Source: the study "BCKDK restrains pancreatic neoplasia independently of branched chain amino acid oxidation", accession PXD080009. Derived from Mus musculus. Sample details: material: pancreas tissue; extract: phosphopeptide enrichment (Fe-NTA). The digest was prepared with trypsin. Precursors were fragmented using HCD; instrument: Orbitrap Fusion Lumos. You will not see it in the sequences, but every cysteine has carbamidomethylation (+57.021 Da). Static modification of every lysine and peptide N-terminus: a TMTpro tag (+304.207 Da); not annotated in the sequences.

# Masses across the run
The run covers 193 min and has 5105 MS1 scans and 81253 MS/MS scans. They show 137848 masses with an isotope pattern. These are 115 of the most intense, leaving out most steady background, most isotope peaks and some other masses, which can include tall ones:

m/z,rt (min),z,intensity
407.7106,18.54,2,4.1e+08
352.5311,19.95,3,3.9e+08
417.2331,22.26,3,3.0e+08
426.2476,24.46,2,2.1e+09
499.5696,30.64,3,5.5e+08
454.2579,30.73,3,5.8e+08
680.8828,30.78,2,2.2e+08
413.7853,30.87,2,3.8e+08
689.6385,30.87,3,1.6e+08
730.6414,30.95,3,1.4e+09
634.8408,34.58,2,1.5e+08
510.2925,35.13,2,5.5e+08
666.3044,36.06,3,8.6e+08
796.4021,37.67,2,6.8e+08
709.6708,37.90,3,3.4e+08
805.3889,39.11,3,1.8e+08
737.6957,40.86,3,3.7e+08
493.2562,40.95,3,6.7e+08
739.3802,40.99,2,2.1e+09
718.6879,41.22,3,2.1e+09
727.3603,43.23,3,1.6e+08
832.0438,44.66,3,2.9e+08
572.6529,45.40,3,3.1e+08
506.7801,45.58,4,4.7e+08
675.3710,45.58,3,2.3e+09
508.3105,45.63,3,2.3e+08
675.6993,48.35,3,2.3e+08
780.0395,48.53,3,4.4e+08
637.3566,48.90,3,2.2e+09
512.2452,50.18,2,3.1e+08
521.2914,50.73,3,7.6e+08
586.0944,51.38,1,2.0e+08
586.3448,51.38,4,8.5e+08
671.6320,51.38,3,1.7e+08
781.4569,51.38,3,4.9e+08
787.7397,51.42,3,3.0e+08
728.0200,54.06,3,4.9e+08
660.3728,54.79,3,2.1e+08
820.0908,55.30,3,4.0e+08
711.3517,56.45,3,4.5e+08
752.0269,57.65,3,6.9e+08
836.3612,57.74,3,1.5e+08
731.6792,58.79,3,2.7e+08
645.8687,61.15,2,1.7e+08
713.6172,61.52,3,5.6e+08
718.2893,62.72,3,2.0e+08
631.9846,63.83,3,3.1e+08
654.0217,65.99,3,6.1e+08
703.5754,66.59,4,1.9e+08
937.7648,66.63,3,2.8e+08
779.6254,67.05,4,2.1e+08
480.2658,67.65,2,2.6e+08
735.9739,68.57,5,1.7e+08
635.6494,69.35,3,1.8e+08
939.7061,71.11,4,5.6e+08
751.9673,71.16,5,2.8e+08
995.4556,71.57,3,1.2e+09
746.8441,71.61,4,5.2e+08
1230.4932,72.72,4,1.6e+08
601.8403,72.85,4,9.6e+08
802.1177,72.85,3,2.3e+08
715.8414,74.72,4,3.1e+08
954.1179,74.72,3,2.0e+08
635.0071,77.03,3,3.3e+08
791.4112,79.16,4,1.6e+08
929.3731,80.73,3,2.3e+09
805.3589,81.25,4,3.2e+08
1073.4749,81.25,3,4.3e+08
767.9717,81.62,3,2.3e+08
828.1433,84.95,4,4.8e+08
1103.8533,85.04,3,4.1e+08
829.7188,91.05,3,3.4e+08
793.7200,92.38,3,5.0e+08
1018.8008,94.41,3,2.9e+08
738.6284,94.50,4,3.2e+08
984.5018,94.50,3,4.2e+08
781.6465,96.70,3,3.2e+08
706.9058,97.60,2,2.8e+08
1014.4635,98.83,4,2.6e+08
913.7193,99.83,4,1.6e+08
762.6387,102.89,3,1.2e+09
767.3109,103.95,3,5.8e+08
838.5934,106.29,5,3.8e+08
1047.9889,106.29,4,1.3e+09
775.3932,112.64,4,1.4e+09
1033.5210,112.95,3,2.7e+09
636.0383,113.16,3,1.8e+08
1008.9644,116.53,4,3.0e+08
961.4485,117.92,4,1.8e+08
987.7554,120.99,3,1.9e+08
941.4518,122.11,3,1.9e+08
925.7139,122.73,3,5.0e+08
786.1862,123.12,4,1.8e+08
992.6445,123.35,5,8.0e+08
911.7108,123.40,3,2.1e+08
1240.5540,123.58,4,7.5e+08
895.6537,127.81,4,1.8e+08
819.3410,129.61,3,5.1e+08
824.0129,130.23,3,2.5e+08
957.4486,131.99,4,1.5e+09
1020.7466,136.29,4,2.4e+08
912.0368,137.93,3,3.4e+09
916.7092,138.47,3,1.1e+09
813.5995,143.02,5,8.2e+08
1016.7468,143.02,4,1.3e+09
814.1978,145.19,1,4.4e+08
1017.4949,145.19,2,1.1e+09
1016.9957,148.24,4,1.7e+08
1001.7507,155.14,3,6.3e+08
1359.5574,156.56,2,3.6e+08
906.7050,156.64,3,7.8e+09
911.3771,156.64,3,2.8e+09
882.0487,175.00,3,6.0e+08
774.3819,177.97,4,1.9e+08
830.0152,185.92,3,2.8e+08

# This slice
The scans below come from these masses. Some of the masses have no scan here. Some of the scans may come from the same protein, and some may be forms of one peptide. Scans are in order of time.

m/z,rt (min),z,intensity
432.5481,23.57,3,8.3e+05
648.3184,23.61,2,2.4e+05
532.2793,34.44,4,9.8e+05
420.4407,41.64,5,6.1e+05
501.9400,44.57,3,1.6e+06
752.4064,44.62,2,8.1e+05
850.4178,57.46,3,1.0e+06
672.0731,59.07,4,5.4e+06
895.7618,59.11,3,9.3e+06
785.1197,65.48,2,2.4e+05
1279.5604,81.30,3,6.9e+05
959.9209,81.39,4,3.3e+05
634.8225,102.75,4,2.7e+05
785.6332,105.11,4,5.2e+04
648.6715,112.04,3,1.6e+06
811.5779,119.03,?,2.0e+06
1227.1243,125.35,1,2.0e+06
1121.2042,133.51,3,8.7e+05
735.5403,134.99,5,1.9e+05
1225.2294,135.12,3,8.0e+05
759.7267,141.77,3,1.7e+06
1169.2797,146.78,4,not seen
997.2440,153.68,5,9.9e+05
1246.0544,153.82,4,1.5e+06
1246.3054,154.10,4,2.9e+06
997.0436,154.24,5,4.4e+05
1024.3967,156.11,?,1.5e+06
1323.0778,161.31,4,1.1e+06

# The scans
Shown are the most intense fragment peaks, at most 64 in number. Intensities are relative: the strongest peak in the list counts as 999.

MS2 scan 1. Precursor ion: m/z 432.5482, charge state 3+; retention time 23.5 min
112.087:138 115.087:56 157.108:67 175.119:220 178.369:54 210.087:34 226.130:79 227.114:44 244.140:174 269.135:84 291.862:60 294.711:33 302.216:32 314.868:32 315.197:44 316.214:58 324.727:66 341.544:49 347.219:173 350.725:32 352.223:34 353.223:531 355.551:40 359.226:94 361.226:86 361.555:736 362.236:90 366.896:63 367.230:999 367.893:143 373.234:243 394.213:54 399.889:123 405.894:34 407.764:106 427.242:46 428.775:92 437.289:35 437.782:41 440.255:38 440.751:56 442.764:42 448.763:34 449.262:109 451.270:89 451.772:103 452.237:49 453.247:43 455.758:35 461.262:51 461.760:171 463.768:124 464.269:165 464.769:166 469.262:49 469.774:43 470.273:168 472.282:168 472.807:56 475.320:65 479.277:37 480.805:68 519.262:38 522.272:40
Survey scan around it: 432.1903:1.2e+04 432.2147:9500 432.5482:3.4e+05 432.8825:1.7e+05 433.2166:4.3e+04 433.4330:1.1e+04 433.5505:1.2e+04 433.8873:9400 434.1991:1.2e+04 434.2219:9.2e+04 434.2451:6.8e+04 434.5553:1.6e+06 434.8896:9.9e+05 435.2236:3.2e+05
Proposed peptides:
1. GIRS[Phospho]RS[Phospho]R (confidence 90%)
From: Corepressor interacting with RBPJ 1 (Cir1, Q9DA19)
Explained peaks:
| m/z | ion |
|---|---|
| 175.119 | y1 |
| 362.236 | b1 |
| 475.320 | b2 |
| 316.214 | b3 2+ |
| 157.108 | y1-H2O |
| 244.140 | y2-H3PO4 |
| 350.725 | b4-H3PO4 2+ |
| 428.775 | b5-H3PO4 2+ |
| 399.889 | precursor-H3PO4 3+ |
| 112.087 | Imm-R-NH3 |

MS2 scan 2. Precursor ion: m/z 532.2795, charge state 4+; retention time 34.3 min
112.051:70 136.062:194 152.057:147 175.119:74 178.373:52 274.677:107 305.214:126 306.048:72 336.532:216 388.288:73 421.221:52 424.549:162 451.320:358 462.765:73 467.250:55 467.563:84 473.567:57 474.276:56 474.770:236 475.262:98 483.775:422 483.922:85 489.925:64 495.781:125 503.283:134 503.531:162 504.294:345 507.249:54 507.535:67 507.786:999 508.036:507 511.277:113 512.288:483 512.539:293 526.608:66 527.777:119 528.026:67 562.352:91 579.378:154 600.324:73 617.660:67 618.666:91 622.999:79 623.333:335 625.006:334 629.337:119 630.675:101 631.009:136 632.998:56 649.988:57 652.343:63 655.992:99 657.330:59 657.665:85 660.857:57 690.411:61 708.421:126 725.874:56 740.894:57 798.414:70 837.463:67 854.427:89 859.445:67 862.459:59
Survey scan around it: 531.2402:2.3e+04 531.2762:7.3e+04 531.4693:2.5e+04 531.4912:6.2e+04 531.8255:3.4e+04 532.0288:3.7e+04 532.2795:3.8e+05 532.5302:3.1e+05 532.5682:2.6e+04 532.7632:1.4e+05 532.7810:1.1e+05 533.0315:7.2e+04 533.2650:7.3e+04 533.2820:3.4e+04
Proposed peptides:
1. SRPHRS[Phospho]PSEEQK (confidence 90%)
2. S[Phospho]RPHRSPSEEQK (confidence 10%)
Too few site-determining ions to place the modification firmly.
From: Corepressor interacting with RBPJ 1 (Cir1, Q9DA19)
Explained peaks (first sequence):
| m/z | ion |
|---|---|
| 451.320 | y1 |
| 579.378 | y2 |
| 708.421 | y3 |
| 837.463 | y4 |
| 511.277 | y6 2+ |
| 274.677 | b2 2+ |
| 473.567 | b9 3+ |
| 562.352 | y2-NH3 |
| 690.411 | y3-H2O |
| 740.894 | y10-H3PO4 2+ |
| 504.294 | b6-H3PO4 2+ |
| 660.857 | b9-H3PO4 2+ |
| 507.786 | precursor-H3PO4 4+ |
| 527.777 | precursor-H2O 4+ |
| 528.026 | precursor-NH3 4+ |
| 305.214 | cleaved tag |
| 508.036 | precursor-H3PO4 4+ iso1 |

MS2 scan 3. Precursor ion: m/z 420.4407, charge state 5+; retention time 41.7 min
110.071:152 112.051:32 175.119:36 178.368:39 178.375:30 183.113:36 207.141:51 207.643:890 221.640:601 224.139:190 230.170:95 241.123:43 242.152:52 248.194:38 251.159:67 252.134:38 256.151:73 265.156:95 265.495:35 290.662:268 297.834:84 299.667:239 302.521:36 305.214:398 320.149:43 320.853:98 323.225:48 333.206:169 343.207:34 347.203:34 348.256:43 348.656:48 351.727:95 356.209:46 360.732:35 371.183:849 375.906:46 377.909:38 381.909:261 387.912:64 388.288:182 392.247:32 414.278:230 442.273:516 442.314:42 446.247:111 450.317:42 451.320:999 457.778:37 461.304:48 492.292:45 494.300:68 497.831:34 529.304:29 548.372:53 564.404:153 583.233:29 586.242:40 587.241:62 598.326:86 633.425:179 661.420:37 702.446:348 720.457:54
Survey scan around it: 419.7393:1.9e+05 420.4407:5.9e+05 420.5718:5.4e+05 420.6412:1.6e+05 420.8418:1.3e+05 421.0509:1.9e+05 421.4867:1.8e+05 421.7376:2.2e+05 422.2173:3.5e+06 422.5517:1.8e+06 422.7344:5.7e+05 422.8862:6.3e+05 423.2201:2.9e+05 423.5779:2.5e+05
Proposed peptides:
1. SHRHS[Phospho]PEKK (confidence 98%)
From: Corepressor interacting with RBPJ 1 (Cir1, Q9DA19)
Explained peaks:
| m/z | ion |
|---|---|
| 451.320 | y1 |
| 442.314 | y2 2+ |
| 392.247 | b1 |
| 529.304 | b2 |
| 265.156 | b2 2+ |
| 343.207 | b3 2+ |
| 497.831 | y3-H2O 2+ |
| 256.151 | b2-H2O 2+ |
| 446.247 | b5-H3PO4 2+ |
| 110.071 | Imm-H |
| 305.214 | cleaved tag |

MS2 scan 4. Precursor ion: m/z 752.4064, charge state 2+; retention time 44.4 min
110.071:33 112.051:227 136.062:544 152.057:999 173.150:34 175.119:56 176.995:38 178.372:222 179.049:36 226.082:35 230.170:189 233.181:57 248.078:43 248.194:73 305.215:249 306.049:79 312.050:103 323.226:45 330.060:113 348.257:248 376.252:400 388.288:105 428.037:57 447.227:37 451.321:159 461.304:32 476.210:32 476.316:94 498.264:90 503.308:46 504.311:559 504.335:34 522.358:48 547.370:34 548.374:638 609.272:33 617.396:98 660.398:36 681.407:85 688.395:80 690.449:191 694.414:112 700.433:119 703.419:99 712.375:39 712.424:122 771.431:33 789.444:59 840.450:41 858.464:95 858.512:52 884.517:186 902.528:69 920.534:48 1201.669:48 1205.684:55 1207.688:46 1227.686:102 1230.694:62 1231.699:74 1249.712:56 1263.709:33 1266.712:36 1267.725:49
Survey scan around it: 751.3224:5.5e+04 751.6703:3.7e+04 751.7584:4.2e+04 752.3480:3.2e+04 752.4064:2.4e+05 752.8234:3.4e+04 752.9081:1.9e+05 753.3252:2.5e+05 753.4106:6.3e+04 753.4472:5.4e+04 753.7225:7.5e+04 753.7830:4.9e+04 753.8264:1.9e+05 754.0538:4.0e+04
Proposed peptides:
1. AQPSTS[Phospho]PK (confidence 99%)
From: Cytoplasmic 60S subunit biogenesis factor ZNF622 (Znf622, Q91VY9)
Explained peaks:
| m/z | ion |
|---|---|
| 451.321 | y1 |
| 548.374 | y2 |
| 376.252 | b1 |
| 504.311 | b2 |
| 688.395 | b4 |
| 789.444 | b5 |
| 617.396 | y3-H3PO4 |
| 902.528 | y6-H3PO4 |
| 771.431 | b5-H2O |
| 858.464 | b6-H3PO4 |
| 348.257 | a1 |
| 476.316 | a2 |
| 660.398 | a4 |
| 703.419 | precursor-H3PO4 2+ |
| 305.215 | cleaved tag |

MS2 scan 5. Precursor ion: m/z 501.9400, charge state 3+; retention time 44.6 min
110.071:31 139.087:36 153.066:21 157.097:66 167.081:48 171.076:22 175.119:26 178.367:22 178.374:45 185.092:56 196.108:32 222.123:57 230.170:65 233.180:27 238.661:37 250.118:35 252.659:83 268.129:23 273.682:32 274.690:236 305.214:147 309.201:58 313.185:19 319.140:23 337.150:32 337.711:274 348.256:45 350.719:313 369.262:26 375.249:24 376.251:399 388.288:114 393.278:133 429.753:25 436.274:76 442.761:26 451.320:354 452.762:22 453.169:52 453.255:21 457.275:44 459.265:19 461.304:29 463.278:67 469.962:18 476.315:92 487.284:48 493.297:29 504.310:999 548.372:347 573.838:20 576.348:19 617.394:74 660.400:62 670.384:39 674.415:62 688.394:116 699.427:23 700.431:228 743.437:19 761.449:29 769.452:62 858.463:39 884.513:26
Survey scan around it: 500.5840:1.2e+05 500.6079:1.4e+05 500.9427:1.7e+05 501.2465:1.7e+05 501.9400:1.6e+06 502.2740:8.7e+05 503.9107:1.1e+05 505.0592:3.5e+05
Same neutral mass as scan 4, in a different charge state and at about the same time. The peaks in common include scan 4's b1, b2, b4, y1 and y2.
Proposed peptides:
1. AQPSTS[Phospho]PK (confidence 98%)
From: Cytoplasmic 60S subunit biogenesis factor ZNF622 (Znf622, Q91VY9)
Explained peaks:
| m/z | ion |
|---|---|
| 451.320 | y1 |
| 548.372 | y2 |
| 274.690 | y2 2+ |
| 376.251 | b1 |
| 504.310 | b2 |
| 688.394 | b4 |
| 617.394 | y3-H3PO4 |
| 309.201 | y3-H3PO4 2+ |
| 487.284 | b2-NH3 |
| 670.384 | b4-H2O |
| 858.463 | b6-H3PO4 |
| 348.256 | a1 |
| 476.315 | a2 |
| 660.400 | a4 |
| 157.097 | internal PS-CO |
| 167.081 | internal PS-H2O |
| 185.092 | internal PS |
| 305.214 | cleaved tag |

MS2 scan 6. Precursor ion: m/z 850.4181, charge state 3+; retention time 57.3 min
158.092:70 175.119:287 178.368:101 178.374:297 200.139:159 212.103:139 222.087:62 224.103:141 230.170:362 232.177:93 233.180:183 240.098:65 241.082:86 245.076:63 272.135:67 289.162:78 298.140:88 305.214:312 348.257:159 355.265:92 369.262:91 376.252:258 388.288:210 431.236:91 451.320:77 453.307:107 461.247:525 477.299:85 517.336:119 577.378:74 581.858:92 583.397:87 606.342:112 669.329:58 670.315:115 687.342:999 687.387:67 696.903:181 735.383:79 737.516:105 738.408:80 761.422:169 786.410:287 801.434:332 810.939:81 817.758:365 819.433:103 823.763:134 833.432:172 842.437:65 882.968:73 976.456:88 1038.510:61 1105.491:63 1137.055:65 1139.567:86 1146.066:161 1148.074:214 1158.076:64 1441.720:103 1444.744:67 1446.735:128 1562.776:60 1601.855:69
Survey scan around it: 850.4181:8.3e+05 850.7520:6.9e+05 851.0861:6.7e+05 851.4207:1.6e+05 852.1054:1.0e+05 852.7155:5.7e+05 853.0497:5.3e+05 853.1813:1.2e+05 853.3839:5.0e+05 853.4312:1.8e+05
Proposed peptides:
1. ATEEDGS[Phospho]EQKVPEATNR (confidence 99%)
From: Antithrombin-III (Serpinc1, P32261)
Explained peaks:
| m/z | ion |
|---|---|
| 175.119 | y1 |
| 289.162 | y2 |
| 461.247 | y4 |
| 687.342 | y6 |
| 786.410 | y7 |
| 738.408 | y10 2+ |
| 376.252 | b1 |
| 477.299 | b2 |
| 606.342 | b3 |
| 735.383 | b4 |
| 158.092 | y1-NH3 |
| 272.135 | y2-NH3 |
| 669.329 | y6-H2O |
| 670.315 | y6-NH3 |
| 1601.855 | y12-H3PO4 |
| 801.434 | y12-H3PO4 2+ |
| 1038.510 | y16-H3PO4 2+ |
| 976.456 | b7-H3PO4 |
| 1105.491 | b8-H3PO4 |
| 833.432 | b10-H3PO4 2+ |
| 882.968 | b11-H3PO4 2+ |
| 348.257 | a1 |
| 817.758 | precursor-H3PO4 3+ |
| 245.076 | internal ED |
| 298.140 | internal PEA |
| 305.214 | cleaved tag |

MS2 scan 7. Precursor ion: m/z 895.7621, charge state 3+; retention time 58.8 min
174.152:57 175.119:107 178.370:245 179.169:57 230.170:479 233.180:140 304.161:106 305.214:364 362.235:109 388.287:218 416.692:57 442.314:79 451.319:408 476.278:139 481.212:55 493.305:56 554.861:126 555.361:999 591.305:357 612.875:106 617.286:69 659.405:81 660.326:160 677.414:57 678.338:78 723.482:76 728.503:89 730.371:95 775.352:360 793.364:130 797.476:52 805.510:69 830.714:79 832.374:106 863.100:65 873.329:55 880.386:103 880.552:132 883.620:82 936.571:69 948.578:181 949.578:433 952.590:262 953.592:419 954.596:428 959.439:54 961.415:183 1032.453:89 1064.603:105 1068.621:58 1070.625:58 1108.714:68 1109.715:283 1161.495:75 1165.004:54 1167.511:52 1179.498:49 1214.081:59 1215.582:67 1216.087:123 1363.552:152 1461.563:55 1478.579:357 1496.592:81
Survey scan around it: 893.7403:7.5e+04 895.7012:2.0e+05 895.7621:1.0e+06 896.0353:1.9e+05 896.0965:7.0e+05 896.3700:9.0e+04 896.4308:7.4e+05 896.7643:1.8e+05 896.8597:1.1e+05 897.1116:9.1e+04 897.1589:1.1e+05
Proposed peptides:
1. GNDS[Phospho]DGEAESDDPEKK (confidence 99%)
From: Vacuolar protein sorting-associated protein 4B (Vps4b, P46467)
Explained peaks:
| m/z | ion |
|---|---|
| 451.319 | y1 |
| 883.620 | y2 |
| 442.314 | y2 2+ |
| 1109.715 | y4 |
| 555.361 | y4 2+ |
| 612.875 | y5 2+ |
| 362.235 | b1 |
| 476.278 | b2 |
| 591.305 | b3 |
| 873.329 | b5 |
| 660.326 | b4-H3PO4 |
| 775.352 | b5-H3PO4 |
| 832.374 | b6-H3PO4 |
| 961.415 | b7-H3PO4 |
| 1032.453 | b8-H3PO4 |
| 1161.495 | b9-H3PO4 |
| 1363.552 | b11-H3PO4 |
| 1478.579 | b12-H3PO4 |
| 863.100 | precursor-H3PO4 3+ |
| 659.405 | internal PEK |
| 305.214 | cleaved tag |

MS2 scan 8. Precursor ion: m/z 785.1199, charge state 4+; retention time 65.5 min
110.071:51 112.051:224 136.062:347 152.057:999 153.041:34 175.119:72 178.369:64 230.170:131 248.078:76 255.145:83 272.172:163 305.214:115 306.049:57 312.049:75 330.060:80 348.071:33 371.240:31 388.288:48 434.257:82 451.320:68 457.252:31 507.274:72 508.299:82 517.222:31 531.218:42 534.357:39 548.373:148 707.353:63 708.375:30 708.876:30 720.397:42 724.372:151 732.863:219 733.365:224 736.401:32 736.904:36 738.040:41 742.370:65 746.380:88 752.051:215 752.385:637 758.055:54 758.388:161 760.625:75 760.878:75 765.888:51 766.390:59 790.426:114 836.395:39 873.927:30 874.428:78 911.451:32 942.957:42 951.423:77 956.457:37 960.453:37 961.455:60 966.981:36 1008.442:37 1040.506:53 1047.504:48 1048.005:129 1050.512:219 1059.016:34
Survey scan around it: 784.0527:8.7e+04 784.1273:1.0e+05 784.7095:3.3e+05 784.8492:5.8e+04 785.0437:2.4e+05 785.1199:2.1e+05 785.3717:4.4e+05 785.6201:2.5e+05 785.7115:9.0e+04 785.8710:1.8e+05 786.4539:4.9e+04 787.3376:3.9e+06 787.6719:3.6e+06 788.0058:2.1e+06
Proposed peptides: no reliable match

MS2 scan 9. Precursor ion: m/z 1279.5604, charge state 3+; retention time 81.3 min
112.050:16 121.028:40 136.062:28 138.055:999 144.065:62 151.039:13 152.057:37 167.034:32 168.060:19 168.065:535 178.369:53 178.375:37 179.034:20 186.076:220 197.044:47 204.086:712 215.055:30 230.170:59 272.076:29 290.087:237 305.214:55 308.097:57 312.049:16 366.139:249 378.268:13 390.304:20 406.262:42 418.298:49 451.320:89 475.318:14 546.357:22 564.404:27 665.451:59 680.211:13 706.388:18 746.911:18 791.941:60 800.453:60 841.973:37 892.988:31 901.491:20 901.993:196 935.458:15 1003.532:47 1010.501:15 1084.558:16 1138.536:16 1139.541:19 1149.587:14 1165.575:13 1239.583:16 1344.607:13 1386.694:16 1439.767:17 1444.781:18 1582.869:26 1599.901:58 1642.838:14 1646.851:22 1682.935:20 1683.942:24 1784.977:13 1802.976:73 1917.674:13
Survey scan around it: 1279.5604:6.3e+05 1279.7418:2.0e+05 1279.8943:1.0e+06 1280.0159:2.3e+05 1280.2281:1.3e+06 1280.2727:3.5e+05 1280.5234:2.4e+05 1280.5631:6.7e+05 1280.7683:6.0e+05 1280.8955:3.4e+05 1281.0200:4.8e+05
Proposed peptides:
1. LGACN[Glycan:HexNAc4Hex5NeuGc2]DTLK (confidence 90%)
From: Antithrombin-III (Serpinc1, P32261)
Explained peaks:
| m/z | ion |
|---|---|
| 451.320 | y1 |
| 564.404 | y2 |
| 665.451 | y3 |
| 418.298 | b1 |
| 475.318 | b2 |
| 546.357 | b3 |
| 706.388 | b4 |
| 935.458 | b6 |
| 1149.587 | b8 |
| 1165.575 | y8-NH3 |
| 390.304 | a1 |
| 138.055 | ox HexNAc fragment |
| 144.065 | ox HexNAc fragment |
| 168.065 | ox HexNAc-2H2O |
| 186.076 | ox HexNAc-H2O |
| 204.086 | ox HexNAc |
| 290.087 | ox NeuGc-H2O |
| 308.097 | ox NeuGc |
| 366.139 | ox HexHexNAc |
| 800.453 | Y0 2+ |
| 901.993 | Y1 2+ |
| 1003.532 | Y2 2+ |
| 1084.558 | Y3 2+ |
| 1599.901 | Y0 |
| 1802.976 | Y1 |
| 305.214 | cleaved tag |

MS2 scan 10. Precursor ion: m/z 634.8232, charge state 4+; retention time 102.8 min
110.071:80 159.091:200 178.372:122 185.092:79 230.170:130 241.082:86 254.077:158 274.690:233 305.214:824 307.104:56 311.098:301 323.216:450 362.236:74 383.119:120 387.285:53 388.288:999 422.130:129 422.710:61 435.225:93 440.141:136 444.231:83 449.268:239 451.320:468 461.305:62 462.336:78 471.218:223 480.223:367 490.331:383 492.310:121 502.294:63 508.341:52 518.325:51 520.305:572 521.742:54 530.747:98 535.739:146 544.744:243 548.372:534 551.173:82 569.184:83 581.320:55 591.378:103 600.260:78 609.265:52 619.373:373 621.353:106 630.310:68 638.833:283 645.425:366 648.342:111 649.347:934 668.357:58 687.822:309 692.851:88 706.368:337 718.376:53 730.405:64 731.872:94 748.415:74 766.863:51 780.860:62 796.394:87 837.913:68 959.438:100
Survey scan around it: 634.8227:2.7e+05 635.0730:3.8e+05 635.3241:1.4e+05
Proposed peptides:
1. RFS[Phospho]VQEQDWETTPPK (confidence 99%)
From: Ribosomal RNA small subunit methyltransferase NEP1 (Emg1, O35130)
Explained peaks:
| m/z | ion |
|---|---|
| 451.320 | y1 |
| 548.372 | y2 |
| 274.690 | y2 2+ |
| 645.425 | y3 |
| 323.216 | y3 2+ |
| 630.310 | b7 2+ |
| 687.822 | b8 2+ |
| 780.860 | b9 2+ |
| 581.320 | b7-H3PO4 2+ |
| 638.833 | b8-H3PO4 2+ |
| 731.872 | b9-H3PO4 2+ |
| 796.394 | b10-H3PO4 2+ |
| 159.091 | Imm-W |
| 305.214 | cleaved tag |

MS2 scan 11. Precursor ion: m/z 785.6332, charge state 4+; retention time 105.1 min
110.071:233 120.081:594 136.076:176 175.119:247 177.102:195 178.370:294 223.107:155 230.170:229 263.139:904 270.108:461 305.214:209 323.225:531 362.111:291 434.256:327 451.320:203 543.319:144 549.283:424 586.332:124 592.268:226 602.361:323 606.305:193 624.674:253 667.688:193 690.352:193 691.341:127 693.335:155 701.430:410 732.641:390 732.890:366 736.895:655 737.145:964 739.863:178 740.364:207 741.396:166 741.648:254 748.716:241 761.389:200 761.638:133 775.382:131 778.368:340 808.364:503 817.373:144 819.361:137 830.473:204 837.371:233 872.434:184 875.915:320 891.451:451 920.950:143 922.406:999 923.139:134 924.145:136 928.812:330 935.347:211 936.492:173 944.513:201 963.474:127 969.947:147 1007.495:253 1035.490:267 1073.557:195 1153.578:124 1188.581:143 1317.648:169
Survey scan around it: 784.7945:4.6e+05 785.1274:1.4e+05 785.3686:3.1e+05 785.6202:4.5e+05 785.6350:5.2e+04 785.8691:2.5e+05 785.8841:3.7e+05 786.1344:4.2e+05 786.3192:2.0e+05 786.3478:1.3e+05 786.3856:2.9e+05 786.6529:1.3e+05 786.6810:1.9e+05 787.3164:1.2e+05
Proposed peptides: unassigned

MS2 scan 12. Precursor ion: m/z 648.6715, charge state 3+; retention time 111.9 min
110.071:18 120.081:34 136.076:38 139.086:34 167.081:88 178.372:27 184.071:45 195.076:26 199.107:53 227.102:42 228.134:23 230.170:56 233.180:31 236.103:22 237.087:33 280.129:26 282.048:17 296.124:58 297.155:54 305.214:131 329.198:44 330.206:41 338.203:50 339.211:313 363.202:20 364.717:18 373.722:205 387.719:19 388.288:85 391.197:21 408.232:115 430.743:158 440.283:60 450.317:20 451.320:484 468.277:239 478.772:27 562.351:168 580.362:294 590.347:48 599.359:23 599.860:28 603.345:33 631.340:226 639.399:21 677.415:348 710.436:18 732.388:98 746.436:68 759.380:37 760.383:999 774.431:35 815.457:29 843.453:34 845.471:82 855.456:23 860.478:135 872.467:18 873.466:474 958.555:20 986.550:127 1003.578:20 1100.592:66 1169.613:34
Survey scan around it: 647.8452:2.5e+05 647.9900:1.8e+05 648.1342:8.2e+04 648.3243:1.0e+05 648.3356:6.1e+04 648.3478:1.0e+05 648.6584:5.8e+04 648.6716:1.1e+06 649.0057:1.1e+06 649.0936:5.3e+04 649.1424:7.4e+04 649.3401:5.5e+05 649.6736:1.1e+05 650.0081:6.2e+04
Proposed peptides:
1. YYEILNS[Phospho]PEK (confidence 99%)
From: 14-3-3 protein zeta/delta (Ywhaz, P63101) (or a close relative)
Explained peaks:
| m/z | ion |
|---|---|
| 451.320 | y1 |
| 580.362 | y2 |
| 677.415 | y3 |
| 339.211 | y3 2+ |
| 468.277 | b1 |
| 631.340 | b2 |
| 760.383 | b3 |
| 873.466 | b4 |
| 986.550 | b5 |
| 1100.592 | b6 |
| 562.351 | y2-H2O |
| 330.206 | y3-H2O 2+ |
| 746.436 | y4-H3PO4 |
| 373.722 | y4-H3PO4 2+ |
| 860.478 | y5-H3PO4 |
| 430.743 | y5-H3PO4 2+ |
| 855.456 | b4-H2O |
| 1169.613 | b7-H3PO4 |
| 440.283 | a1 |
| 603.345 | a2 |
| 732.388 | a3 |
| 845.471 | a4 |
| 958.555 | a5 |
| 199.107 | internal PE-CO |
| 227.102 | internal PE |
| 228.134 | internal LN |
| 282.048 | internal NS[Phospho] |
| 136.076 | Imm-Y |
| 305.214 | cleaved tag |

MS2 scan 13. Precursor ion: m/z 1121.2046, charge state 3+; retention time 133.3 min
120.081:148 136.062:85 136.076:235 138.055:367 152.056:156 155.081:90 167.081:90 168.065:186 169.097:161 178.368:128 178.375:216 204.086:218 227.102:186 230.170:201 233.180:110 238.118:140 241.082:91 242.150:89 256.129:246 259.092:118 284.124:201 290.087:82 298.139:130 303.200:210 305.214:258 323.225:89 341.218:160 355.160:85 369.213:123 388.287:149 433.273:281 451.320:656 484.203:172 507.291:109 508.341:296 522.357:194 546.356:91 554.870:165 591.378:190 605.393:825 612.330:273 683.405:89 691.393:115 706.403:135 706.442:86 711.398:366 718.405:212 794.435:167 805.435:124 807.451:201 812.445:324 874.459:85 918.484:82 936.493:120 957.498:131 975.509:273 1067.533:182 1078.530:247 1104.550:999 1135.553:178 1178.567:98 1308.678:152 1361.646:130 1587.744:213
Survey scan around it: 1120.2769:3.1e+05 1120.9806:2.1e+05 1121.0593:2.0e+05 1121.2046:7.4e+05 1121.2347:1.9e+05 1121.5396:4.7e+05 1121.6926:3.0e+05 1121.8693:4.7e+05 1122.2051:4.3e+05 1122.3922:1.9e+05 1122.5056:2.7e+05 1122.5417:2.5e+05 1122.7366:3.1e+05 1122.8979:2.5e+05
Proposed peptides:
1. GSYVTYEPAEGEPSAILQMETDS[Phospho]AK (confidence 98%)
From: Small cell adhesion glycoprotein (Smagp, Q99KC7)
Explained peaks:
| m/z | ion |
|---|---|
| 451.320 | y1 |
| 522.357 | y2 |
| 612.330 | b3 |
| 711.398 | b4 |
| 812.445 | b5 |
| 975.509 | b6 |
| 1104.550 | b7 |
| 1587.744 | b12 |
| 591.378 | y3-H3PO4 |
| 706.403 | y4-H3PO4 |
| 807.451 | y5-H3PO4 |
| 936.493 | y6-H3PO4 |
| 1067.533 | y7-H3PO4 |
| 1308.678 | y9-H3PO4 |
| 794.435 | b5-H2O |
| 957.498 | b6-H2O |
| 683.405 | a4 |
| 238.118 | internal PSA-H2O |
| 256.129 | internal PSA |
| 284.124 | internal GEP |
| 298.139 | internal EPA |
| 355.160 | internal PAEG |
| 369.213 | internal PSAI |
| 484.203 | internal PAEGE |
| 136.076 | Imm-Y |
| 305.214 | cleaved tag |

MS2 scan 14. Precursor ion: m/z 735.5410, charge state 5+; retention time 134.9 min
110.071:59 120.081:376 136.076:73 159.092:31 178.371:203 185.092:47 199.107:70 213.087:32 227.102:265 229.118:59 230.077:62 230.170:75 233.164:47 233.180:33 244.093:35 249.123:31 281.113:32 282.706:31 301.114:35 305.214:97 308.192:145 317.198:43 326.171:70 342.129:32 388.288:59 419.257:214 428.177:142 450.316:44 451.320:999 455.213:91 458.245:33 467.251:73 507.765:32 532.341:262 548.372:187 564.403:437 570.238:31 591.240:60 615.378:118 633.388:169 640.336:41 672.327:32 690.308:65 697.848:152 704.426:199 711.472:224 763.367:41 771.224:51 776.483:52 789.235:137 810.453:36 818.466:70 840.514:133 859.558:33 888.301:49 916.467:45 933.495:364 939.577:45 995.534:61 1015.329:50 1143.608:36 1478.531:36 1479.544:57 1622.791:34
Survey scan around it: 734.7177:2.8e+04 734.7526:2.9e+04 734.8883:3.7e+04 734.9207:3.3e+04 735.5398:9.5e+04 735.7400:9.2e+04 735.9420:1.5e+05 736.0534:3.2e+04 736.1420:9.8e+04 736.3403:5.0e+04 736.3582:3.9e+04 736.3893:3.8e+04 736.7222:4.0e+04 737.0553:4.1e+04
Proposed peptides:
1. NLTANDPSQDYVAS[Phospho]DCEEDPEVEFLK (confidence 65%)
2. NLTANDPS[Phospho]QDYVASDCEEDPEVEFLK (confidence 20%)
Too few site-determining ions to place the modification firmly.
From: Corepressor interacting with RBPJ 1 (Cir1, Q9DA19)
Explained peaks (first sequence):
| m/z | ion |
|---|---|
| 451.320 | y1 |
| 564.403 | y2 |
| 282.706 | y2 2+ |
| 711.472 | y3 |
| 840.514 | y4 |
| 939.577 | y5 |
| 419.257 | b1 |
| 532.341 | b2 |
| 633.388 | b3 |
| 704.426 | b4 |
| 818.466 | b5 |
| 933.495 | b6 |
| 1622.791 | b12 |
| 615.378 | b3-H2O |
| 916.467 | b6-NH3 |
| 185.092 | internal PS |
| 199.107 | internal PE-CO |
| 213.087 | internal DP |
| 227.102 | internal PE |
| 229.118 | internal EV |
| 230.077 | internal ND |
| 244.093 | internal QD |
| 301.114 | internal AND |
| 326.171 | internal PEV |
| 342.129 | internal EDP |
| 428.177 | internal DPSQ |
| 455.213 | internal PEVE |
| 591.240 | internal PSQDY |
| 690.308 | internal PSQDYV |
| 120.081 | Imm-F |
| 136.076 | Imm-Y |
| 305.214 | cleaved tag |

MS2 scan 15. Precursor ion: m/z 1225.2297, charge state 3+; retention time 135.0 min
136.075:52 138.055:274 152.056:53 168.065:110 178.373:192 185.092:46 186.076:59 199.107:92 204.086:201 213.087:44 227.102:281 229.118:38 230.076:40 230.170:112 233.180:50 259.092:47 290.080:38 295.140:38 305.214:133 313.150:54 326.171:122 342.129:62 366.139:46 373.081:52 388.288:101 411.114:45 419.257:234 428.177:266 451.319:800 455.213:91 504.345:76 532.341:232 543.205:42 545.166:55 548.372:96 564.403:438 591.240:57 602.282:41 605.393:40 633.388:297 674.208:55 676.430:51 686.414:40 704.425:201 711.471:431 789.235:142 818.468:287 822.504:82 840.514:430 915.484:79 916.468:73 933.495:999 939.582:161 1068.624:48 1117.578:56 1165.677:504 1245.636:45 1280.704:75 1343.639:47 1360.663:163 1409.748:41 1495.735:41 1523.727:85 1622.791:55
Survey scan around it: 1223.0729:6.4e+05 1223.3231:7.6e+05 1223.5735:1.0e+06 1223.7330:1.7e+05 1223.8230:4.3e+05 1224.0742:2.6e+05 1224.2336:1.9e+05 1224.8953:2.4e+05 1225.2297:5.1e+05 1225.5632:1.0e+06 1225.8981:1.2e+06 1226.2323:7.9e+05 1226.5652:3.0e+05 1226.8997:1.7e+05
Proposed peptides:
1. NLTANDPSQDYVAS[Phospho]DCEEDPEVEFLK (confidence 99%)
From: Corepressor interacting with RBPJ 1 (Cir1, Q9DA19)
Explained peaks:
| m/z | ion |
|---|---|
| 451.319 | y1 |
| 564.403 | y2 |
| 711.471 | y3 |
| 840.514 | y4 |
| 939.582 | y5 |
| 1068.624 | y6 |
| 1165.677 | y7 |
| 1280.704 | y8 |
| 1409.748 | y9 |
| 419.257 | b1 |
| 532.341 | b2 |
| 633.388 | b3 |
| 704.425 | b4 |
| 818.468 | b5 |
| 933.495 | b6 |
| 1117.578 | b8 |
| 1245.636 | b9 |
| 1360.663 | b10 |
| 1523.727 | b11 |
| 1622.791 | b12 |
| 822.504 | y4-H2O |
| 686.414 | b4-H2O |
| 915.484 | b6-H2O |
| 916.468 | b6-NH3 |
| 1343.639 | b10-NH3 |
| 504.345 | a2 |
| 605.393 | a3 |
| 676.430 | a4 |
| 1495.735 | a11 |
| 185.092 | internal PS |
| 199.107 | internal PE-CO |
| 213.087 | internal DP |
| 227.102 | internal PE |
| 229.118 | internal EV |
| 230.076 | internal ND |
| 259.092 | internal EE |
| 290.080 | internal CE |
| 295.140 | internal PSQ-H2O |
| 313.150 | internal PSQ |
| 326.171 | internal PEV |
| 342.129 | internal EDP |
| 428.177 | internal DPSQ |
| 455.213 | internal PEVE |
| 591.240 | internal PSQDY |
| 602.282 | internal PEVEF |
| 136.075 | Imm-Y |
| 305.214 | cleaved tag |

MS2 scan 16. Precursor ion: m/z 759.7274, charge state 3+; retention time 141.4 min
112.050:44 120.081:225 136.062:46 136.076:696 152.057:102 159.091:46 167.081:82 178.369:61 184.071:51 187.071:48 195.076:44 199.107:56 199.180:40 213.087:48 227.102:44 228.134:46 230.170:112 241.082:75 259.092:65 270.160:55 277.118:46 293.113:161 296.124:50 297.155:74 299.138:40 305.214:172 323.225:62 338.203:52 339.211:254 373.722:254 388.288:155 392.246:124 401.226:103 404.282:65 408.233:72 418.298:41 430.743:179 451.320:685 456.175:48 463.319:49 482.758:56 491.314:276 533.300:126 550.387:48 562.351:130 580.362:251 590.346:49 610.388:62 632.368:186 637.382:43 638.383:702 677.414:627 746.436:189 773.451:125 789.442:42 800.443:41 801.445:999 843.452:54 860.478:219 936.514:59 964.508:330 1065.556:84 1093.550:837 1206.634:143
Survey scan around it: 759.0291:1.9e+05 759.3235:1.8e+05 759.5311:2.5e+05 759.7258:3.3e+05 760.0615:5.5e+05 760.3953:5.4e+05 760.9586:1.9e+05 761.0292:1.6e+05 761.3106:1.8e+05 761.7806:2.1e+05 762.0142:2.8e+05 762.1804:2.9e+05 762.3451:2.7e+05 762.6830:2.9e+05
Compared with scan 12, the neutral mass is about 333.17 Da heavier. The peaks in common include that scan's y1, y2, y3 and y3 2+. Shifted by that mass: that scan's b1 to 801.445 (b4 here), b2 to 964.508 (b5 here), b3 to 1093.550 (b6 here), b4 to 1206.634 (b7 here).
Proposed peptides:
1. SVFYYEILNS[Phospho]PEK (confidence 99%)
From: 14-3-3 protein zeta/delta (Ywhaz, P63101) (or a close relative)
Explained peaks:
| m/z | ion |
|---|---|
| 451.320 | y1 |
| 580.362 | y2 |
| 677.414 | y3 |
| 339.211 | y3 2+ |
| 392.246 | b1 |
| 491.314 | b2 |
| 638.383 | b3 |
| 801.445 | b4 |
| 964.508 | b5 |
| 1093.550 | b6 |
| 1206.634 | b7 |
| 562.351 | y2-H2O |
| 746.436 | y4-H3PO4 |
| 373.722 | y4-H3PO4 2+ |
| 860.478 | y5-H3PO4 |
| 430.743 | y5-H3PO4 2+ |
| 463.319 | a2 |
| 610.388 | a3 |
| 773.451 | a4 |
| 936.514 | a5 |
| 1065.556 | a6 |
| 199.107 | internal PE-CO |
| 227.102 | internal PE |
| 228.134 | internal LN |
| 293.113 | internal YE |
| 456.175 | internal YYE |
| 120.081 | Imm-F |
| 136.076 | Imm-Y |
| 305.214 | cleaved tag |

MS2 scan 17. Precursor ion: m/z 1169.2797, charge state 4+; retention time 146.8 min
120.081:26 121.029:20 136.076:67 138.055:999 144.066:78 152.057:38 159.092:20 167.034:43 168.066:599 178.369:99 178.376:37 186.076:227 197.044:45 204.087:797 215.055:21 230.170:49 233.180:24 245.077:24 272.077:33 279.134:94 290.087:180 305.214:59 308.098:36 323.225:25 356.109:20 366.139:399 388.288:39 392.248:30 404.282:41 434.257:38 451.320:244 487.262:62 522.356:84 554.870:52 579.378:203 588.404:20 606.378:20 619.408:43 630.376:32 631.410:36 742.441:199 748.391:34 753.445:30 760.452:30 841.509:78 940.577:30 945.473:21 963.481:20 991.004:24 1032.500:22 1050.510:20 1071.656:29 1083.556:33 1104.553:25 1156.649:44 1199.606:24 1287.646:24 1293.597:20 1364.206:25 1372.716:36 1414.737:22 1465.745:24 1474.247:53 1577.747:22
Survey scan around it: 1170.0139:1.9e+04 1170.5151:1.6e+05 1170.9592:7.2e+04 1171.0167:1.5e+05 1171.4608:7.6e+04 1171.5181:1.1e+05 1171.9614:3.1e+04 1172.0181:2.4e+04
Proposed peptides:
1. SLTFN[Glycan:HexNAc4Hex5NeuGc1]ESYQDVSEVVYGAK (confidence 90%)
From: Antithrombin-III (Serpinc1, P32261)
Explained peaks:
| m/z | ion |
|---|---|
| 451.320 | y1 |
| 522.356 | y2 |
| 579.378 | y3 |
| 742.441 | y4 |
| 841.509 | y5 |
| 940.577 | y6 |
| 1156.649 | y8 |
| 392.248 | b1 |
| 606.378 | b3 |
| 753.445 | b4 |
| 1083.556 | b7 |
| 138.055 | ox HexNAc fragment |
| 144.066 | ox HexNAc fragment |
| 168.066 | ox HexNAc-2H2O |
| 186.076 | ox HexNAc-H2O |
| 204.087 | ox HexNAc |
| 290.087 | ox NeuGc-H2O |
| 308.098 | ox NeuGc |
| 366.139 | ox HexHexNAc |
| 1372.716 | Y0 2+ |
| 1474.247 | Y1 2+ |
| 120.081 | Imm-F |
| 136.076 | Imm-Y |
| 305.214 | cleaved tag |

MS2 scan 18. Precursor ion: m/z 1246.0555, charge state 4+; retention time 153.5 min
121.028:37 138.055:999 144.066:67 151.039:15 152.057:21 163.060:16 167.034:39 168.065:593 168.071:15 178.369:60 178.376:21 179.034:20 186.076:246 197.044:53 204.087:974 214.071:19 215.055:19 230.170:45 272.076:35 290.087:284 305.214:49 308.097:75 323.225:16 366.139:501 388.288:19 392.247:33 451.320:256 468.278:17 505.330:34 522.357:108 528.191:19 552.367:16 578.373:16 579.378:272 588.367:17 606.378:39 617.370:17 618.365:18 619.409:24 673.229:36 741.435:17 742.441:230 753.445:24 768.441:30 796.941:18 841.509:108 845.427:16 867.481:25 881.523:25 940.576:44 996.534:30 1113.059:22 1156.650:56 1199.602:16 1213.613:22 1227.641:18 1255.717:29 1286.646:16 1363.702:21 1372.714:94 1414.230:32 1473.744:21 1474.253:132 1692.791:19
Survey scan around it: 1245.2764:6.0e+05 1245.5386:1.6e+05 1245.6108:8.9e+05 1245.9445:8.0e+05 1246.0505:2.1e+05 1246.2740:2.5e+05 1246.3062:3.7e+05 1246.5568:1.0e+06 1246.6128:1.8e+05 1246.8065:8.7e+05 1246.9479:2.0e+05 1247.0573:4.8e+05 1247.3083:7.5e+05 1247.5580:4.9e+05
Proposed peptides:
1. SLTFN[Glycan:HexNAc4Hex5NeuGc2]ESYQDVSEVVYGAK (confidence 90%)
From: Antithrombin-III (Serpinc1, P32261)
Explained peaks:
| m/z | ion |
|---|---|
| 451.320 | y1 |
| 522.357 | y2 |
| 579.378 | y3 |
| 742.441 | y4 |
| 841.509 | y5 |
| 940.576 | y6 |
| 1156.650 | y8 |
| 1255.717 | y9 |
| 392.247 | b1 |
| 505.330 | b2 |
| 606.378 | b3 |
| 753.445 | b4 |
| 867.481 | b5 |
| 996.534 | b6 |
| 588.367 | b3-H2O |
| 138.055 | ox HexNAc fragment |
| 144.066 | ox HexNAc fragment |
| 168.065 | ox HexNAc-2H2O |
| 186.076 | ox HexNAc-H2O |
| 204.087 | ox HexNAc |
| 290.087 | ox NeuGc-H2O |
| 308.097 | ox NeuGc |
| 366.139 | ox HexHexNAc |
| 528.191 | ox Hex2HexNAc |
| 1372.714 | Y0 2+ |
| 1474.253 | Y1 2+ |
| 305.214 | cleaved tag |

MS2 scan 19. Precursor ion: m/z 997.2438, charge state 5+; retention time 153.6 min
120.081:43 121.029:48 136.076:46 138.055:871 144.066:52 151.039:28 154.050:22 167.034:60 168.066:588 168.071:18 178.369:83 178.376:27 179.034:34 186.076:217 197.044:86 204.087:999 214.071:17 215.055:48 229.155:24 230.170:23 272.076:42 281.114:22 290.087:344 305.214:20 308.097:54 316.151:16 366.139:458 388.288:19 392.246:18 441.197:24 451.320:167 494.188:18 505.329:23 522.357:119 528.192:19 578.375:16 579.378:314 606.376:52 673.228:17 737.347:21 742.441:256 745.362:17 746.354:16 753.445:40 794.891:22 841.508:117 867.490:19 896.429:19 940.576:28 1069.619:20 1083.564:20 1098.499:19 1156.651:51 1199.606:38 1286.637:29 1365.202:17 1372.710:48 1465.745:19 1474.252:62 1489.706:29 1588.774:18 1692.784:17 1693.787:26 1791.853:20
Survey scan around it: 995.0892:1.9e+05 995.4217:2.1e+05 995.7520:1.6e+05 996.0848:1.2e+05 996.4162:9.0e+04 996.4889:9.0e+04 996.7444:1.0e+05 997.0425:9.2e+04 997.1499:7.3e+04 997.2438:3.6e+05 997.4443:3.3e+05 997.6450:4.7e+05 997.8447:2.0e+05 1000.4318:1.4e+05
Proposed peptides:
1. SLTFN[Glycan:HexNAc4Hex5NeuGc2]ESYQDVSEVVYGAK via the M+1 peak (confidence 90%)
From: Antithrombin-III (Serpinc1, P32261)
Explained peaks:
| m/z | ion |
|---|---|
| 451.320 | y1 |
| 522.357 | y2 |
| 579.378 | y3 |
| 742.441 | y4 |
| 841.508 | y5 |
| 940.576 | y6 |
| 1069.619 | y7 |
| 1156.651 | y8 |
| 392.246 | b1 |
| 505.329 | b2 |
| 606.376 | b3 |
| 753.445 | b4 |
| 867.490 | b5 |
| 1083.564 | b7 |
| 1489.706 | b10 |
| 1588.774 | b11 |
| 138.055 | ox HexNAc fragment |
| 144.066 | ox HexNAc fragment |
| 168.066 | ox HexNAc-2H2O |
| 186.076 | ox HexNAc-H2O |
| 204.087 | ox HexNAc |
| 290.087 | ox NeuGc-H2O |
| 308.097 | ox NeuGc |
| 366.139 | ox HexHexNAc |
| 528.192 | ox Hex2HexNAc |
| 1372.710 | Y0 2+ |
| 1474.252 | Y1 2+ |
| 316.151 | internal VSE |
| 494.188 | internal NESY |
| 120.081 | Imm-F |
| 136.076 | Imm-Y |
| 305.214 | cleaved tag |

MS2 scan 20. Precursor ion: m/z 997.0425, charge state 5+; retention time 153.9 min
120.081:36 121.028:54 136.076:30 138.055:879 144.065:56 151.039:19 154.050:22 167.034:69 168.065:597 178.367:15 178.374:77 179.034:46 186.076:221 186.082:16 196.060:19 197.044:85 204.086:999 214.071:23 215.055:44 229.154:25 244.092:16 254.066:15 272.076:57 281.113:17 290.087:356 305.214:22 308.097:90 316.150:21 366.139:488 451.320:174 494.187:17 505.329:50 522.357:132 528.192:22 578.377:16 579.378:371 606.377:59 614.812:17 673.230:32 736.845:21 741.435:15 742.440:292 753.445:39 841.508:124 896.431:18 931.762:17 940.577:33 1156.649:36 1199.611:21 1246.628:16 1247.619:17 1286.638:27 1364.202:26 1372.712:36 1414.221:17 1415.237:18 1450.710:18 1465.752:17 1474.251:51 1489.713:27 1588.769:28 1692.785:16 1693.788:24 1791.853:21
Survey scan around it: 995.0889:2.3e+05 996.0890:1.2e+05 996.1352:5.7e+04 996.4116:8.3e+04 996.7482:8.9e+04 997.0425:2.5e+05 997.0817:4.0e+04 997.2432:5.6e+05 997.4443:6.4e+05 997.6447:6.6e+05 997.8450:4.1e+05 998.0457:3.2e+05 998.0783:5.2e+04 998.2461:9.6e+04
Proposed peptides:
1. SLTFN[Glycan:HexNAc4Hex5NeuGc2]ESYQDVSEVVYGAK (confidence 90%)
From: Antithrombin-III (Serpinc1, P32261)
Explained peaks:
| m/z | ion |
|---|---|
| 451.320 | y1 |
| 522.357 | y2 |
| 579.378 | y3 |
| 742.440 | y4 |
| 841.508 | y5 |
| 940.577 | y6 |
| 1156.649 | y8 |
| 505.329 | b2 |
| 606.377 | b3 |
| 753.445 | b4 |
| 1246.628 | b8 |
| 1489.713 | b10 |
| 1588.769 | b11 |
| 578.377 | a3 |
| 138.055 | ox HexNAc fragment |
| 144.065 | ox HexNAc fragment |
| 168.065 | ox HexNAc-2H2O |
| 186.076 | ox HexNAc-H2O |
| 204.086 | ox HexNAc |
| 290.087 | ox NeuGc-H2O |
| 308.097 | ox NeuGc |
| 366.139 | ox HexHexNAc |
| 528.192 | ox Hex2HexNAc |
| 1372.712 | Y0 2+ |
| 1474.251 | Y1 2+ |
| 244.092 | internal NE |
| 316.150 | internal VSE |
| 494.187 | internal NESY |
| 120.081 | Imm-F |
| 136.076 | Imm-Y |
| 305.214 | cleaved tag |

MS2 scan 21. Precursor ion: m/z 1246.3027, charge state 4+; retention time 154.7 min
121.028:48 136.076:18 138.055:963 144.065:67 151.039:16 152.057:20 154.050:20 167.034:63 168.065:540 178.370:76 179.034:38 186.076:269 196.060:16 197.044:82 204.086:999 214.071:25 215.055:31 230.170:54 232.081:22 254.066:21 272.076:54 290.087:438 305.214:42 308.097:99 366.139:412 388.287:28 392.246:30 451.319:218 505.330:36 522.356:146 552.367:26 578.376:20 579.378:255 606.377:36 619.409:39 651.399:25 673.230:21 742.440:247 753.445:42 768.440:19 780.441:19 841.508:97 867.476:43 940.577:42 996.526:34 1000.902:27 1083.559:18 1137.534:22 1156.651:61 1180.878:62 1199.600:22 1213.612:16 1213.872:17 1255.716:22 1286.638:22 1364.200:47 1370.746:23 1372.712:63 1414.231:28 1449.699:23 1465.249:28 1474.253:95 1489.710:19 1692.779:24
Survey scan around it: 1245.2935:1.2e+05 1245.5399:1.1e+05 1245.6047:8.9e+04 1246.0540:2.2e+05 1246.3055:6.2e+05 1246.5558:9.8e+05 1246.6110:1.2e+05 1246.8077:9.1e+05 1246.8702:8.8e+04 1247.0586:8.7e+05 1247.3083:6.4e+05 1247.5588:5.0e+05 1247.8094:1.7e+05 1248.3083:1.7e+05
Proposed peptides:
1. SLTFN[Glycan:HexNAc4Hex5NeuGc2]ESYQDVSEVVYGAK via the M+1 peak (confidence 90%)
From: Antithrombin-III (Serpinc1, P32261)
Explained peaks:
| m/z | ion |
|---|---|
| 451.319 | y1 |
| 522.356 | y2 |
| 579.378 | y3 |
| 742.440 | y4 |
| 841.508 | y5 |
| 940.577 | y6 |
| 1156.651 | y8 |
| 1255.716 | y9 |
| 1370.746 | y10 |
| 392.246 | b1 |
| 505.330 | b2 |
| 606.377 | b3 |
| 753.445 | b4 |
| 996.526 | b6 |
| 1083.559 | b7 |
| 1489.710 | b10 |
| 138.055 | ox HexNAc fragment |
| 144.065 | ox HexNAc fragment |
| 168.065 | ox HexNAc-2H2O |
| 186.076 | ox HexNAc-H2O |
| 204.086 | ox HexNAc |
| 290.087 | ox NeuGc-H2O |
| 308.097 | ox NeuGc |
| 366.139 | ox HexHexNAc |
| 1372.712 | Y0 2+ |
| 1474.253 | Y1 2+ |
| 136.076 | Imm-Y |
| 305.214 | cleaved tag |

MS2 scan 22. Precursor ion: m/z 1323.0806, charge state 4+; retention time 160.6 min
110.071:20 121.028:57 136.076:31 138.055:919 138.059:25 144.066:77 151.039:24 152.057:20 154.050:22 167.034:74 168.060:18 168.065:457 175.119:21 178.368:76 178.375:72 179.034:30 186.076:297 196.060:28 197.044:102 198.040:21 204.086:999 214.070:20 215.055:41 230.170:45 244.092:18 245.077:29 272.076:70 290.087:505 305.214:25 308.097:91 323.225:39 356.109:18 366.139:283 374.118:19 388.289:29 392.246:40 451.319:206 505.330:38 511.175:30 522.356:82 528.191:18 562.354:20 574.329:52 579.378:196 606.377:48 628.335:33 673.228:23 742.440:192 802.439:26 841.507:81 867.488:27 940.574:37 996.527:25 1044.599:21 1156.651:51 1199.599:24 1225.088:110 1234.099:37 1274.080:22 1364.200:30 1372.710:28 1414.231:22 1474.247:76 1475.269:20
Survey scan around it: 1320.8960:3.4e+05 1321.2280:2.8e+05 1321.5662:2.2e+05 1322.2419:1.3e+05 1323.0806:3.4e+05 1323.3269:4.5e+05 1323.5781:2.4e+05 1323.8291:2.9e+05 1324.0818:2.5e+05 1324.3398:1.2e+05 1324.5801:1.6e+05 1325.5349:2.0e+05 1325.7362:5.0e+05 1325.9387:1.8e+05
Proposed peptides:
1. SLTFN[Glycan:HexNAc4Hex5NeuGc3]ESYQDVSEVVYGAK via the M+1 peak (confidence 90%)
From: Antithrombin-III (Serpinc1, P32261)
Explained peaks:
| m/z | ion |
|---|---|
| 451.319 | y1 |
| 522.356 | y2 |
| 579.378 | y3 |
| 742.440 | y4 |
| 841.507 | y5 |
| 940.574 | y6 |
| 1156.651 | y8 |
| 392.246 | b1 |
| 505.330 | b2 |
| 606.377 | b3 |
| 867.488 | b5 |
| 996.527 | b6 |
| 562.354 | y3-NH3 |
| 138.055 | ox HexNAc fragment |
| 144.066 | ox HexNAc fragment |
| 168.065 | ox HexNAc-2H2O |
| 186.076 | ox HexNAc-H2O |
| 204.086 | ox HexNAc |
| 290.087 | ox NeuGc-H2O |
| 308.097 | ox NeuGc |
| 366.139 | ox HexHexNAc |
| 528.191 | ox Hex2HexNAc |
| 1372.710 | Y0 2+ |
| 1474.247 | Y1 2+ |
| 244.092 | internal NE |
| 136.076 | Imm-Y |
| 305.214 | cleaved tag |

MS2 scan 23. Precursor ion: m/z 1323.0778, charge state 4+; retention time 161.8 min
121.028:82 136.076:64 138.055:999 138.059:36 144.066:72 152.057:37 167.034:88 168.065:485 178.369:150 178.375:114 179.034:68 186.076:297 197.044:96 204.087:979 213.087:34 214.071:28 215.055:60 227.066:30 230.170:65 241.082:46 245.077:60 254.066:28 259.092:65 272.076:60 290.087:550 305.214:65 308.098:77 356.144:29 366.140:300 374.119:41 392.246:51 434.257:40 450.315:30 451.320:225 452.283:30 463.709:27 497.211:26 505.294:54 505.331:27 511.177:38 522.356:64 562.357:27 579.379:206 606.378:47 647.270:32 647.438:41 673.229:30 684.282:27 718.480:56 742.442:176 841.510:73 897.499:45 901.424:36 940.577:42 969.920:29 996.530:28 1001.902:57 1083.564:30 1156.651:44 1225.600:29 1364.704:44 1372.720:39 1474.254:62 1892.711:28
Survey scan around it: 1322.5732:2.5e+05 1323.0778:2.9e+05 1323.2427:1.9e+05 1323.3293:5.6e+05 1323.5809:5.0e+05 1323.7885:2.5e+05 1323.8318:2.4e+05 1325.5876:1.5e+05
Proposed peptides:
1. SLTFN[Glycan:HexNAc4Hex5NeuGc3]ESYQDVSEVVYGAK via the M+1 peak (confidence 90%)
From: Antithrombin-III (Serpinc1, P32261)
Explained peaks:
| m/z | ion |
|---|---|
| 451.320 | y1 |
| 522.356 | y2 |
| 579.379 | y3 |
| 742.442 | y4 |
| 841.510 | y5 |
| 940.577 | y6 |
| 1156.651 | y8 |
| 392.246 | b1 |
| 505.331 | b2 |
| 606.378 | b3 |
| 996.530 | b6 |
| 1083.564 | b7 |
| 562.357 | y3-NH3 |
| 138.055 | ox HexNAc fragment |
| 144.066 | ox HexNAc fragment |
| 168.065 | ox HexNAc-2H2O |
| 186.076 | ox HexNAc-H2O |
| 204.087 | ox HexNAc |
| 290.087 | ox NeuGc-H2O |
| 308.098 | ox NeuGc |
| 366.140 | ox HexHexNAc |
| 1372.720 | Y0 2+ |
| 1474.254 | Y1 2+ |
| 136.076 | Imm-Y |
| 305.214 | cleaved tag |

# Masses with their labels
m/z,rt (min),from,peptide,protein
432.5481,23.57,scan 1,GIRS[Phospho]RS[Phospho]R,Cir1
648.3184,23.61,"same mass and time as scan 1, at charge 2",GIRS[Phospho]RS[Phospho]R,Cir1
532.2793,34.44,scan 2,SRPHRS[Phospho]PSEEQK (site uncertain),Cir1
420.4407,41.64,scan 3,SHRHS[Phospho]PEKK,Cir1
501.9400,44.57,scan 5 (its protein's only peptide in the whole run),AQPSTS[Phospho]PK,Znf622 (rests on one peptide)
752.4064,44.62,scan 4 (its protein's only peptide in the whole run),AQPSTS[Phospho]PK,Znf622 (rests on one peptide)
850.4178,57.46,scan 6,ATEEDGS[Phospho]EQKVPEATNR,Serpinc1
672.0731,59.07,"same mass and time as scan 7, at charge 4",GNDS[Phospho]DGEAESDDPEKK,Vps4b
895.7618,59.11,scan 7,GNDS[Phospho]DGEAESDDPEKK,Vps4b
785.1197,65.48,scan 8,unknown,-
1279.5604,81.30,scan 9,LGACN[Glycan:HexNAc4Hex5NeuGc2]DTLK,Serpinc1
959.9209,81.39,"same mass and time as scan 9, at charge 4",LGACN[Glycan:HexNAc4Hex5NeuGc2]DTLK,Serpinc1
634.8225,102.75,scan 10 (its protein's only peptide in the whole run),RFS[Phospho]VQEQDWETTPPK,Emg1 (rests on one peptide)
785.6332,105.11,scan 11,unknown,-
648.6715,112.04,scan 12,YYEILNS[Phospho]PEK,Ywhaz (or a close relative)
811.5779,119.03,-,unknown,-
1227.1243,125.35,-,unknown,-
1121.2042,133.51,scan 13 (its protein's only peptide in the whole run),GSYVTYEPAEGEPSAILQMETDS[Phospho]AK,Smagp (rests on one peptide)
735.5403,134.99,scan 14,NLTANDPSQDYVAS[Phospho]DCEEDPEVEFLK (site uncertain),Cir1
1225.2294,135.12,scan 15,NLTANDPSQDYVAS[Phospho]DCEEDPEVEFLK,Cir1
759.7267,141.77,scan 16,SVFYYEILNS[Phospho]PEK,Ywhaz (or a close relative)
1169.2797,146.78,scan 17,SLTFN[Glycan:HexNAc4Hex5NeuGc1]ESYQDVSEVVYGAK,Serpinc1
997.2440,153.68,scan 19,SLTFN[Glycan:HexNAc4Hex5NeuGc2]ESYQDVSEVVYGAK via the M+1 peak,Serpinc1
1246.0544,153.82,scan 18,SLTFN[Glycan:HexNAc4Hex5NeuGc2]ESYQDVSEVVYGAK,Serpinc1
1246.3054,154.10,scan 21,SLTFN[Glycan:HexNAc4Hex5NeuGc2]ESYQDVSEVVYGAK via the M+1 peak,Serpinc1
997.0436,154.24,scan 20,SLTFN[Glycan:HexNAc4Hex5NeuGc2]ESYQDVSEVVYGAK,Serpinc1
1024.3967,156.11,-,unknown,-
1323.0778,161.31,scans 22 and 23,SLTFN[Glycan:HexNAc4Hex5NeuGc3]ESYQDVSEVVYGAK via the M+1 peak,Serpinc1

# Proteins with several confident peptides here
- Scans 1, 2, 3, 14 and 15: 4 peptides of Corepressor interacting with RBPJ 1 (Cir1, Q9DA19). These scans cover residues 189-214, 375-383, 390-396 and 420-431 of its 450 residues.
- Scans 6, 9, 17, 18, 19, 20, 21, 22 and 23: 3 peptides of Antithrombin-III (Serpinc1, P32261). These scans cover residues 63-79, 125-133 and 184-202 of its 465 residues.
- Scans 12 and 16: 2 peptides of 14-3-3 protein zeta/delta (Ywhaz, P63101). These scans cover residues 175-187 of its 245 residues. Each could also come from a close relative.